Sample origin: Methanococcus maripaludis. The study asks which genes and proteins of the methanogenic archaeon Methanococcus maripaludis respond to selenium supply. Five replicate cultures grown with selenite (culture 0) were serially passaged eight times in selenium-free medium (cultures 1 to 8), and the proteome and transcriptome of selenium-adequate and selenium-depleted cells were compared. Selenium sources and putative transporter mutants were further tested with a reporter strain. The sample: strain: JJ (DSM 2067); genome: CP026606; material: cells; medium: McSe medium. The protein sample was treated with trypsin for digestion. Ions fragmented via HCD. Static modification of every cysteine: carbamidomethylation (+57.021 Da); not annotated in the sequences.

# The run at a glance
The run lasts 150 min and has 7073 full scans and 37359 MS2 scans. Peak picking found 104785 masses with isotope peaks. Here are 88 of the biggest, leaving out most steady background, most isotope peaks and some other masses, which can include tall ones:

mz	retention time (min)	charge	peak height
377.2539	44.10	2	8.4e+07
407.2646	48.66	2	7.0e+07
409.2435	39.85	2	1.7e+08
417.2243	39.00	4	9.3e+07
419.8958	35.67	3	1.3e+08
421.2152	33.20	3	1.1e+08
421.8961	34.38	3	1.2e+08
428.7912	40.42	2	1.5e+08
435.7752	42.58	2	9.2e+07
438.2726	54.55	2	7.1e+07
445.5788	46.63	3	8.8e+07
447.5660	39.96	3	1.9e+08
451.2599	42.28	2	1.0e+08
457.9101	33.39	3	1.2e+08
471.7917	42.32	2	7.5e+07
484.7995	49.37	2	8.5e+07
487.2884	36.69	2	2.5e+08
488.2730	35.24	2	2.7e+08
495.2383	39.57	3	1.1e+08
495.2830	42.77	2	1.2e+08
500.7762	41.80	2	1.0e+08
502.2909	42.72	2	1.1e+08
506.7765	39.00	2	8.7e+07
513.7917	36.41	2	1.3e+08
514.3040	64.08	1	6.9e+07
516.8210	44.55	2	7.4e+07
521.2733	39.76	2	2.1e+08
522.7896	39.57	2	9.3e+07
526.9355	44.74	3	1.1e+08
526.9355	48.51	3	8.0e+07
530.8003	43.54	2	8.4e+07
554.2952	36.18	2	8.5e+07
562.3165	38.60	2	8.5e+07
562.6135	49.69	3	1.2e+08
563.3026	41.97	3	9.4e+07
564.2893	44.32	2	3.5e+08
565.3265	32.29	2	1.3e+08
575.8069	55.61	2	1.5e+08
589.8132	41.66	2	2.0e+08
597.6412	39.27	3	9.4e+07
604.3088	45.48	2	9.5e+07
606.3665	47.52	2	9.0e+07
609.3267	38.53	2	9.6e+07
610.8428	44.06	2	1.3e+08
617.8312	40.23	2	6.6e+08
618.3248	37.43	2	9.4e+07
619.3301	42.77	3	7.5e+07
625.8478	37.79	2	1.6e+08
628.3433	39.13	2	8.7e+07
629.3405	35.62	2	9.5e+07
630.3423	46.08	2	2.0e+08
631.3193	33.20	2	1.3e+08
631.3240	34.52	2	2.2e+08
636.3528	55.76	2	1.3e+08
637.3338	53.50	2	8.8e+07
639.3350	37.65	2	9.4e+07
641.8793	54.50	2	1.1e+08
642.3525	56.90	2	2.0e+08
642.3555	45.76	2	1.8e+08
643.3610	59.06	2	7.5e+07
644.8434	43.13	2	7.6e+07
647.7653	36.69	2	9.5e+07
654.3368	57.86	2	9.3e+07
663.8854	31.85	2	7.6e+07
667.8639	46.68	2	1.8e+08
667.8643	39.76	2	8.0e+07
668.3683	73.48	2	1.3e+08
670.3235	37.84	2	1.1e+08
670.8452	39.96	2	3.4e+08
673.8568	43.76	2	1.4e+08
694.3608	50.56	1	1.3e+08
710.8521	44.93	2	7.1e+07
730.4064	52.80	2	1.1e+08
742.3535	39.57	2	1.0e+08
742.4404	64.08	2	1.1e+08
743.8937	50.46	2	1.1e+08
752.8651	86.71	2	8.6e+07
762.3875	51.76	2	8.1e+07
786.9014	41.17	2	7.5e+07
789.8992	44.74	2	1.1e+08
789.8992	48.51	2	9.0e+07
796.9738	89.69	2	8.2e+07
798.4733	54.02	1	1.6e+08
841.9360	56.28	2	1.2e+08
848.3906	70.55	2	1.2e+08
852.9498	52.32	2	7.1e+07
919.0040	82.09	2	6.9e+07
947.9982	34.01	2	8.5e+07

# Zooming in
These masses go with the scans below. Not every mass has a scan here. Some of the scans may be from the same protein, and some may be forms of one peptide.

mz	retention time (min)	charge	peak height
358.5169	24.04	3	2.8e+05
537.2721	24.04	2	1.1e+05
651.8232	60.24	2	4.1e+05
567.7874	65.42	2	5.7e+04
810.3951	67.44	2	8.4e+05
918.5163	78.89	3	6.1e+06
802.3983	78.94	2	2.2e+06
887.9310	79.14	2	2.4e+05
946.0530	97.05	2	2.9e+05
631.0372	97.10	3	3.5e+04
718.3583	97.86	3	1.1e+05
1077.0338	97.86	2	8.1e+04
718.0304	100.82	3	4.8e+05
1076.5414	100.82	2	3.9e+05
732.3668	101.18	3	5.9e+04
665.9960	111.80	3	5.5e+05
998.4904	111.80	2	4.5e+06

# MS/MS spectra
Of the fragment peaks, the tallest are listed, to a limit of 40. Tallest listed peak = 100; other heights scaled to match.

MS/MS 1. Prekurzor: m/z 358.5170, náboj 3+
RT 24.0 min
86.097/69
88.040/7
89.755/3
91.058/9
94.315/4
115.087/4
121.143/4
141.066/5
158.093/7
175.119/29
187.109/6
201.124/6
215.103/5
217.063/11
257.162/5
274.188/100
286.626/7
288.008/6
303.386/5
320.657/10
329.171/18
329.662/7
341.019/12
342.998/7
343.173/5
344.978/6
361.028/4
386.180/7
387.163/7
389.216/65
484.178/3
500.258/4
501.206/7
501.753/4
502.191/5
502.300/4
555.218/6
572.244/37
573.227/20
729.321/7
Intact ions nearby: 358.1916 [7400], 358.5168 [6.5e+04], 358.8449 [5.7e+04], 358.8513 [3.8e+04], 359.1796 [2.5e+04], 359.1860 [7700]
Assignment: ADRNDIDVR
Match confidence: 99%
Interpreted peaks:
86.097/69 [imm L/I]
88.040/7 [imm D]
89.755/3 [?]
91.058/9 [?]
94.315/4 [?]
115.087/4 [?]
121.143/4 [?]
141.066/5 [?]
158.093/7 [y1-NH3]
175.119/29 [y1]
187.109/6 [DV-CO internal]
201.124/6 [?]
215.103/5 [DV internal]
217.063/11 [?]
257.162/5 [y2-NH3]
274.188/100 [y2]
286.626/7 [b5²⁺]
288.008/6 [?]
303.386/5 [?]
320.657/10 [?]
329.171/18 [?]
329.662/7 [?]
341.019/12 [?]
342.998/7 [?]
343.173/5 [b3]
344.978/6 [?]
361.028/4 [?]
386.180/7 [DRN internal]
387.163/7 [?]
389.216/65 [y3]
484.178/3 [?]
500.258/4 [?]
501.206/7 [DRND internal]
501.753/4 [y8²⁺]
502.191/5 [?]
502.300/4 [y4]
555.218/6 [b5-NH3]
572.244/37 [b5]
573.227/20 [?]
729.321/7 [?]

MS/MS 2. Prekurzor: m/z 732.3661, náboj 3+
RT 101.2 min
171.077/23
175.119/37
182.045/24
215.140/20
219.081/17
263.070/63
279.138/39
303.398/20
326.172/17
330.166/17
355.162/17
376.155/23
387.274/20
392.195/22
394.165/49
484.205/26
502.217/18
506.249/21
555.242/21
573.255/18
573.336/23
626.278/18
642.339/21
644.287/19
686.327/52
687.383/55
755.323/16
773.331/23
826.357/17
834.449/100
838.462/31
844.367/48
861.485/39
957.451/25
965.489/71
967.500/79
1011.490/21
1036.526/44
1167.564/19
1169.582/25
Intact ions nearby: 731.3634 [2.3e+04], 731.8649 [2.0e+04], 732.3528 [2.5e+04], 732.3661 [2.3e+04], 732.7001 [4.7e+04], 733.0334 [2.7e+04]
Assignment: (+43.01)-RQFLDPVEMAMFNADVIR
Match confidence: 35%
Interpreted peaks:
171.077/23 [?]
175.119/37 [y1]
182.045/24 [?]
215.140/20 [?]
219.081/17 [?]
263.070/63 [?]
279.138/39 [?]
303.398/20 [?]
326.172/17 [LDP internal]
330.166/17 [?]
355.162/17 [?]
376.155/23 [?]
387.274/20 [y3]
392.195/22 [b6-NH3²⁺]
394.165/49 [?]
484.205/26 [?]
502.217/18 [?]
506.249/21 [b8-NH3²⁺]
555.242/21 [?]
573.255/18 [?]
573.336/23 [y5]
626.278/18 [?]
642.339/21 [?]
644.287/19 [?]
686.327/52 [b5-NH3]
687.383/55 [y6]
755.323/16 [?]
773.331/23 [?]
826.357/17 [?]
834.449/100 [y7]
838.462/31 [?]
844.367/48 [?]
861.485/39 [?]
957.451/25 [?]
965.489/71 [y8]
967.500/79 [?]
1011.490/21 [b8-NH3]
1036.526/44 [y9]
1167.564/19 [y10]
1169.582/25 [?]

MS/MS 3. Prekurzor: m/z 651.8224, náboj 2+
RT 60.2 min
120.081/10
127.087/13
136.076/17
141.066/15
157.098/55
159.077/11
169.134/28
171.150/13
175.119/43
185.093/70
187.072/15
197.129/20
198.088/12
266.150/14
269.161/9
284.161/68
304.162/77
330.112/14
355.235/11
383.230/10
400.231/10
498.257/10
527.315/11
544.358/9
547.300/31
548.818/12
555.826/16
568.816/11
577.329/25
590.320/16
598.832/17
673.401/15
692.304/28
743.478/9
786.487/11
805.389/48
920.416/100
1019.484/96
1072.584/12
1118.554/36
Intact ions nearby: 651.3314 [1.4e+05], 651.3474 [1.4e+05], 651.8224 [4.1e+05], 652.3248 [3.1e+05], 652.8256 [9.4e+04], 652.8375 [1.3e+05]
Assignment: SPVVDLCLDER
Match confidence: 99%
Interpreted peaks:
120.081/10 [?]
127.087/13 [?]
136.076/17 [?]
141.066/15 [?]
157.098/55 [a2]
159.077/11 [?]
169.134/28 [PV-CO internal]
171.150/13 [?]
175.119/43 [y1]
185.093/70 [b2]
187.072/15 [?]
197.129/20 [PV internal]
198.088/12 [?]
266.150/14 [b3-H2O]
269.161/9 [?]
284.161/68 [b3]
304.162/77 [y2]
330.112/14 [?]
355.235/11 [a4]
383.230/10 [b4]
400.231/10 [?]
498.257/10 [b5]
527.315/11 [?]
544.358/9 [?]
547.300/31 [?]
548.818/12 [?]
555.826/16 [?]
568.816/11 [?]
577.329/25 [?]
590.320/16 [?]
598.832/17 [?]
673.401/15 [?]
692.304/28 [y5]
743.478/9 [?]
786.487/11 [?]
805.389/48 [y6]
920.416/100 [y7]
1019.484/96 [y8]
1072.584/12 [?]
1118.554/36 [y9]

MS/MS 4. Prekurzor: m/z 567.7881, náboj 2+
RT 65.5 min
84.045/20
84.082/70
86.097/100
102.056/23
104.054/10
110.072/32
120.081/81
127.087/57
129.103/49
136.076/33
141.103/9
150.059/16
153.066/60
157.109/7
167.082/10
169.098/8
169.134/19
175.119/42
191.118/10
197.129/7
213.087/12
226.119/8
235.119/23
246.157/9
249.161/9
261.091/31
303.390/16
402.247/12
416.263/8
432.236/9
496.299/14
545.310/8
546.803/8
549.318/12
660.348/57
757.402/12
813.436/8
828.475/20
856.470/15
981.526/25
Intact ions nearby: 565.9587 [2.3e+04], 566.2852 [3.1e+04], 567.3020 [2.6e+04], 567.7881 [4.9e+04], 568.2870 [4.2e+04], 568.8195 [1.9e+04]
Assignment: RQFLDPVEM
Match confidence: 99%
Interpreted peaks:
84.045/20 [imm E-H2O]
84.082/70 [?]
86.097/100 [imm L/I]
102.056/23 [imm E]
104.054/10 [imm M]
110.072/32 [?]
120.081/81 [imm F]
127.087/57 [?]
129.103/49 [?]
136.076/33 [?]
141.103/9 [?]
150.059/16 [y1]
153.066/60 [?]
157.109/7 [?]
167.082/10 [?]
169.098/8 [?]
169.134/19 [?]
175.119/42 [?]
191.118/10 [?]
197.129/7 [?]
213.087/12 [?]
226.119/8 [?]
235.119/23 [?]
246.157/9 [?]
249.161/9 [?]
261.091/31 [y2-H2O]
303.390/16 [?]
402.247/12 [?]
416.263/8 [?]
432.236/9 [b3]
496.299/14 [?]
545.310/8 [?]
546.803/8 [?]
549.318/12 [?]
660.348/57 [b5]
757.402/12 [b6]
813.436/8 [?]
828.475/20 [a7]
856.470/15 [b7]
981.526/25 [?]

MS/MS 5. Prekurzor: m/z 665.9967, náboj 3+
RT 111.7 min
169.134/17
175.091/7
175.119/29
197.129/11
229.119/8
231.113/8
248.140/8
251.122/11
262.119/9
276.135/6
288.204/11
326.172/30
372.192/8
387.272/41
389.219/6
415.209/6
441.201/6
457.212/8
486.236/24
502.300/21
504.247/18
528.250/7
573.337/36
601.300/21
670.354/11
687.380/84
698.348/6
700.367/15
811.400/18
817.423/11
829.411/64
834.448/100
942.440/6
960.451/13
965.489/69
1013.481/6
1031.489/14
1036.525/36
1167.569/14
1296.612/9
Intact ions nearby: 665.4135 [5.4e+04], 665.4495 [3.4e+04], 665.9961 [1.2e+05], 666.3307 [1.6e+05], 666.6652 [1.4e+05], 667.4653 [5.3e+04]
Assignment: QFLDPVEMAMFNADVIR
Match confidence: 99%
Interpreted peaks:
169.134/17 [PV-CO internal]
175.091/7 [?]
175.119/29 [y1]
197.129/11 [PV internal]
229.119/8 [LD internal]
231.113/8 [?]
248.140/8 [a2]
251.122/11 [?]
262.119/9 [FN internal]
276.135/6 [b2]
288.204/11 [y2]
326.172/30 [LDP internal]
372.192/8 [b3-NH3]
387.272/41 [y3]
389.219/6 [b3]
415.209/6 [?]
441.201/6 [DPVE internal]
457.212/8 [PVEM internal]
486.236/24 [b4-H2O]
502.300/21 [y4]
504.247/18 [b4]
528.250/7 [PVEMA internal]
573.337/36 [y5]
601.300/21 [b5]
670.354/11 [y6-NH3]
687.380/84 [y6]
698.348/6 [y12²⁺]
700.367/15 [b6]
811.400/18 [b7-H2O]
817.423/11 [y7-NH3]
829.411/64 [b7]
834.448/100 [y7]
942.440/6 [b8-H2O]
960.451/13 [b8]
965.489/69 [y8]
1013.481/6 [b9-H2O]
1031.489/14 [b9]
1036.525/36 [y9]
1167.569/14 [y10]
1296.612/9 [y11]

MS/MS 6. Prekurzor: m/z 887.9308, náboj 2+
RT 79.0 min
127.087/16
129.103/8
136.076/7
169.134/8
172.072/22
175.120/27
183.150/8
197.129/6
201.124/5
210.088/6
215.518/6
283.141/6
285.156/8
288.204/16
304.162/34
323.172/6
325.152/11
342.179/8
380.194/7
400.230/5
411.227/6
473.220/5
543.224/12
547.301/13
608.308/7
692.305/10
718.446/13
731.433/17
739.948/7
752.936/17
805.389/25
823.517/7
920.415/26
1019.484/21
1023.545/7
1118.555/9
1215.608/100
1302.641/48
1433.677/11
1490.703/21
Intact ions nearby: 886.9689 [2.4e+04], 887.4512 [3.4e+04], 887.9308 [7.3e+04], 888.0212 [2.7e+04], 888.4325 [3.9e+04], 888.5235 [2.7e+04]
Against scan 3, the neutral mass is about 472.22 Da heavier. Recurring here: scan 3's y1, y2, y5, y6, y7, y8 and y9.
Assignment: GNIGMSPVVDLCLDER
Match confidence: 99%
Interpreted peaks:
127.087/16 [?]
129.103/8 [?]
136.076/7 [?]
169.134/8 [PV-CO internal]
172.072/22 [b2]
175.120/27 [y1]
183.150/8 [?]
197.129/6 [PV internal]
201.124/5 [?]
210.088/6 [?]
215.518/6 [?]
283.141/6 [?]
285.156/8 [b3]
288.204/16 [?]
304.162/34 [y2]
323.172/6 [?]
325.152/11 [b4-NH3]
342.179/8 [b4]
380.194/7 [?]
400.230/5 [?]
411.227/6 [PVVD internal]
473.220/5 [b5]
543.224/12 [b6-NH3]
547.301/13 [?]
608.308/7 [y10²⁺]
692.305/10 [y5]
718.446/13 [?]
731.433/17 [?]
739.948/7 [?]
752.936/17 [?]
805.389/25 [y6]
823.517/7 [?]
920.415/26 [y7]
1019.484/21 [y8]
1023.545/7 [?]
1118.555/9 [y9]
1215.608/100 [y10]
1302.641/48 [y11]
1433.677/11 [y12]
1490.703/21 [y13]

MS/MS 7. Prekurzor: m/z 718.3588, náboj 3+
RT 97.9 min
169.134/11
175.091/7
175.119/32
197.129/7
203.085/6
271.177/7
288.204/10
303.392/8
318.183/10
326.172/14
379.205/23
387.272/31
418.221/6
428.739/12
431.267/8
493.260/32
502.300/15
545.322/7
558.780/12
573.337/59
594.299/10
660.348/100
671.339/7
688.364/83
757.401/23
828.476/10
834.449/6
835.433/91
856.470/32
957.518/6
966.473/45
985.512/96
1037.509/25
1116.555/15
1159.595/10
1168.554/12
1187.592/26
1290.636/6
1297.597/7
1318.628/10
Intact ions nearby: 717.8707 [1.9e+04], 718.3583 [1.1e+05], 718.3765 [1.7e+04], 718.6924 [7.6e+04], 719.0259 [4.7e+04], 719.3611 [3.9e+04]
Against scan 5, the neutral mass is about 157.09 Da heavier. Shared peaks include that scan's y1, y2, y3, y4 and y5.
Assignment: RQFLDPVEMAMFN(+0.98)ADVIR
Match confidence: 99%
Interpreted peaks:
169.134/11 [PV-CO internal]
175.091/7 [MA-CO internal]
175.119/32 [y1]
197.129/7 [PV internal]
203.085/6 [MA internal]
271.177/7 [y2-NH3]
288.204/10 [y2]
303.392/8 [?]
318.183/10 [?]
326.172/14 [LDP internal]
379.205/23 [b6²⁺]
387.272/31 [y3]
418.221/6 [y7²⁺]
428.739/12 [b7²⁺]
431.267/8 [?]
493.260/32 [b8²⁺]
502.300/15 [y4]
545.322/7 [b4]
558.780/12 [b9²⁺]
573.337/59 [y5]
594.299/10 [b10²⁺]
660.348/100 [b5]
671.339/7 [y6-NH3]
688.364/83 [y6]
757.401/23 [b6]
828.476/10 [a7]
834.449/6 [?]
835.433/91 [y7]
856.470/32 [b7]
957.518/6 [a8]
966.473/45 [y8]
985.512/96 [b8]
1037.509/25 [y9]
1116.555/15 [b9]
1159.595/10 [a10]
1168.554/12 [y10]
1187.592/26 [b10]
1290.636/6 [a11]
1297.597/7 [y11]
1318.628/10 [b11]

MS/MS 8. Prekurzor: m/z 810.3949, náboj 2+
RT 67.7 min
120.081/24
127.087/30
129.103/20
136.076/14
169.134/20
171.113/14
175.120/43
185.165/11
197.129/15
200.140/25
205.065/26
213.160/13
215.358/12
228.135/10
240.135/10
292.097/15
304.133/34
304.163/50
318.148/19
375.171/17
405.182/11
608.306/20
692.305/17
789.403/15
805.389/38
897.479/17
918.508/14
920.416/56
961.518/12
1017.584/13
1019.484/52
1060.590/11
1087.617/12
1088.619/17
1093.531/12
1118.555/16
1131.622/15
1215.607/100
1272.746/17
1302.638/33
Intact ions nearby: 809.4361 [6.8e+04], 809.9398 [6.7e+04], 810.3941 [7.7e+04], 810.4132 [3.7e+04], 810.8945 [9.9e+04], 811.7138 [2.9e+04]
Against scan 6, this peptide measures about 155.07 Da lighter. The peaks in common include scan 6's y5, y6, y7, y8, y9, y10, y10²⁺ and y11. Moved by the same mass: scan 6's b5 to 318.148 (b3 here).
Assignment: IGM(+15.99)SPVVDLCLDER
Match confidence: 99%
Interpreted peaks:
120.081/24 [?]
127.087/30 [?]
129.103/20 [?]
136.076/14 [?]
169.134/20 [PV-CO internal]
171.113/14 [b2]
175.120/43 [y1]
185.165/11 [?]
197.129/15 [PV internal]
200.140/25 [?]
205.065/26 [GM(+15.99) internal]
213.160/13 [?]
215.358/12 [?]
228.135/10 [?]
240.135/10 [?]
292.097/15 [GM(+15.99)S internal]
304.133/34 [?]
304.163/50 [y2]
318.148/19 [b3]
375.171/17 [?]
405.182/11 [b4]
608.306/20 [y10²⁺]
692.305/17 [y5]
789.403/15 [?]
805.389/38 [y6]
897.479/17 [?]
918.508/14 [?]
920.416/56 [y7]
961.518/12 [?]
1017.584/13 [?]
1019.484/52 [y8]
1060.590/11 [?]
1087.617/12 [?]
1088.619/17 [?]
1093.531/12 [?]
1118.555/16 [y9]
1131.622/15 [?]
1215.607/100 [y10]
1272.746/17 [?]
1302.638/33 [y11]

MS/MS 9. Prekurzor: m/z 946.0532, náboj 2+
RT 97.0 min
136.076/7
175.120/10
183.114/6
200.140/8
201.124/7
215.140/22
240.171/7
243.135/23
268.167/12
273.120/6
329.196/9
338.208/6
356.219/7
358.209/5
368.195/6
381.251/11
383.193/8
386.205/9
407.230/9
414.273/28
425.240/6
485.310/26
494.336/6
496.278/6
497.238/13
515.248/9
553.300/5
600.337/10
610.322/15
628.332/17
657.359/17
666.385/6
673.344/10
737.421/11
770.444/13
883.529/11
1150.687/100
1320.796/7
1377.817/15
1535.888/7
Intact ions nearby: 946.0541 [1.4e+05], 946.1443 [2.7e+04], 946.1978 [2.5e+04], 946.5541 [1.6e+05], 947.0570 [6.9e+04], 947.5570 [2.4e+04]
Assignment: EILSAGGIPAVIIGDAPGIK
Match confidence: 99%
Interpreted peaks:
136.076/7 [?]
175.120/10 [?]
183.114/6 [LS-H2O internal]
200.140/8 [?]
201.124/7 [LS internal]
215.140/22 [a2]
240.171/7 [?]
243.135/23 [b2]
268.167/12 [GIP internal]
273.120/6 [SAGG internal]
329.196/9 [?]
338.208/6 [b3-H2O]
356.219/7 [b3]
358.209/5 [?]
368.195/6 [?]
381.251/11 [IPAV internal]
383.193/8 [?]
386.205/9 [?]
407.230/9 [?]
414.273/28 [y4]
425.240/6 [b4-H2O]
485.310/26 [y5]
494.336/6 [PAVII internal]
496.278/6 [b5-H2O]
497.238/13 [?]
515.248/9 [?]
553.300/5 [b6-H2O]
600.337/10 [y6]
610.322/15 [b7-H2O]
628.332/17 [b7]
657.359/17 [y7]
666.385/6 [?]
673.344/10 [?]
737.421/11 [?]
770.444/13 [y8]
883.529/11 [y9]
1150.687/100 [y12]
1320.796/7 [y14]
1377.817/15 [y15]
1535.888/7 [y17]

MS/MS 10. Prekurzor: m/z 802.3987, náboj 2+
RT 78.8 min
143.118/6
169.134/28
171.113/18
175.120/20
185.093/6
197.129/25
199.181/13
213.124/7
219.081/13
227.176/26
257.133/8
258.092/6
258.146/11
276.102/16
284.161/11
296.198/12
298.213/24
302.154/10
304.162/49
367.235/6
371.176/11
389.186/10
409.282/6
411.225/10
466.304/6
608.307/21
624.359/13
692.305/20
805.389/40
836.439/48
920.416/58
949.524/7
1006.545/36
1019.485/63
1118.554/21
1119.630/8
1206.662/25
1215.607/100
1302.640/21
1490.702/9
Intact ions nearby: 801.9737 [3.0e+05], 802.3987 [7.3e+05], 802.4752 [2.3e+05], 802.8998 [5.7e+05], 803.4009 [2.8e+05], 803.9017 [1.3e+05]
Compared with scan 8, the neutral mass is about 15.99 Da lighter. The peaks in common include scan 8's y5, y6, y7, y8, y9, y10, y10²⁺ and y11. Shifted by that mass: scan 8's b3 to 302.154, b4 to 389.186.
Assignment: IGMSPVVDLCLDER
Match confidence: 99%
Interpreted peaks:
143.118/6 [a2]
169.134/28 [PV-CO internal]
171.113/18 [b2]
175.120/20 [y1]
185.093/6 [SP internal]
197.129/25 [PV internal]
199.181/13 [?]
213.124/7 [?]
219.081/13 [MS internal]
227.176/26 [?]
257.133/8 [?]
258.092/6 [GMS-H2O internal]
258.146/11 [?]
276.102/16 [GMS internal]
284.161/11 [SPV internal]
296.198/12 [PVV internal]
298.213/24 [?]
302.154/10 [b3]
304.162/49 [y2]
367.235/6 [?]
371.176/11 [b4-H2O]
389.186/10 [b4]
409.282/6 [?]
411.225/10 [PVVD internal]
466.304/6 [?]
608.307/21 [y10²⁺]
624.359/13 [?]
692.305/20 [y5]
805.389/40 [y6]
836.439/48 [?]
920.416/58 [y7]
949.524/7 [?]
1006.545/36 [?]
1019.485/63 [y8]
1118.554/21 [y9]
1119.630/8 [?]
1206.662/25 [?]
1215.607/100 [y10]
1302.640/21 [y11]
1490.702/9 [y13]

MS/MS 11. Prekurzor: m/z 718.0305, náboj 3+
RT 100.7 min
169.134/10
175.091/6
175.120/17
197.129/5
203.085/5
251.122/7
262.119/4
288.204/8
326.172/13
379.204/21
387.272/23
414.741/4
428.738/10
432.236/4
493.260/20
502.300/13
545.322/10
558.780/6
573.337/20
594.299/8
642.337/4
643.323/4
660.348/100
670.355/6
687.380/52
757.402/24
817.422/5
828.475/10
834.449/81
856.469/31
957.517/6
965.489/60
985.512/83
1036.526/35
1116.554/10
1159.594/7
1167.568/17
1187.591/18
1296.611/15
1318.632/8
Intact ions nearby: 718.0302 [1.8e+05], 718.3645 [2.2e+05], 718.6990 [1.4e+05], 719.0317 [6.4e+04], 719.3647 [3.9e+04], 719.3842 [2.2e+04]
Relative to scan 7, this peptide measures about 0.98 Da lighter. Shared peaks include that scan's b10, b10²⁺, b11, y1, y2, y3, y4 and y5. Shifted by that mass: scan 7's y6 to 687.380, y7 to 834.449, y8 to 965.489, y9 to 1036.526, y10 to 1167.568.
Assignment: RQFLDPVEMAMFNADVIR
Match confidence: 99%
Interpreted peaks:
169.134/10 [PV-CO internal]
175.091/6 [MA-CO internal]
175.120/17 [y1]
197.129/5 [PV internal]
203.085/5 [MA internal]
251.122/7 [?]
262.119/4 [FN internal]
288.204/8 [y2]
326.172/13 [LDP internal]
379.204/21 [b6²⁺]
387.272/23 [y3]
414.741/4 [?]
428.738/10 [b7²⁺]
432.236/4 [b3]
493.260/20 [b8²⁺]
502.300/13 [y4]
545.322/10 [b4]
558.780/6 [b9²⁺]
573.337/20 [y5]
594.299/8 [b10²⁺]
642.337/4 [b5-H2O]
643.323/4 [b5-NH3]
660.348/100 [b5]
670.355/6 [y6-NH3]
687.380/52 [y6]
757.402/24 [b6]
817.422/5 [y7-NH3]
828.475/10 [a7]
834.449/81 [y7]
856.469/31 [b7]
957.517/6 [a8]
965.489/60 [y8]
985.512/83 [b8]
1036.526/35 [y9]
1116.554/10 [b9]
1159.594/7 [a10]
1167.568/17 [y10]
1187.591/18 [b10]
1296.611/15 [y11]
1318.632/8 [b11]

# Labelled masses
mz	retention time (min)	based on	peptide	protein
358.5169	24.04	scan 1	ADRNDIDVR	mtd
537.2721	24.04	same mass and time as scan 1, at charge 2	ADRNDIDVR	mtd
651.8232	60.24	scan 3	SPVVDLCLDER	mtd
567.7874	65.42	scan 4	RQFLDPVEM	mtd
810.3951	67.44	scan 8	IGM(+15.99)SPVVDLCLDER	mtd
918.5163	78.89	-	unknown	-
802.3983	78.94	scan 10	IGMSPVVDLCLDER	mtd
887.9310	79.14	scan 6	GNIGMSPVVDLCLDER	mtd
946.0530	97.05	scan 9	EILSAGGIPAVIIGDAPGIK	mtd
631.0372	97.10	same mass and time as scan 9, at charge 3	EILSAGGIPAVIIGDAPGIK	mtd
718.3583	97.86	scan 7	RQFLDPVEMAMFN(+0.98)ADVIR	mtd
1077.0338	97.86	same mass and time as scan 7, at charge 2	RQFLDPVEMAMFN(+0.98)ADVIR	mtd
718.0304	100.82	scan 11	RQFLDPVEMAMFNADVIR	mtd
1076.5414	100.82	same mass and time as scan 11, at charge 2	RQFLDPVEMAMFNADVIR	mtd
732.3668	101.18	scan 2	(+43.01)-RQFLDPVEMAMFNADVIR (only a guess)	mtd, if the peptide is right
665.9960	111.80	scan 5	QFLDPVEMAMFNADVIR	mtd
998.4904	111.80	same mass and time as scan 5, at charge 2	QFLDPVEMAMFNADVIR	mtd

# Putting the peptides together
- Scans 1, 3, 4, 5, 6, 7, 8, 9, 10 and 11: 8 peptides of F420-dependent methylenetetrahydromethanopterin dehydrogenase (mtd, Q6M099). These scans cover residues 11-35, 81-100 and 125-142 of its 277 residues. Scan 2 may belong here too.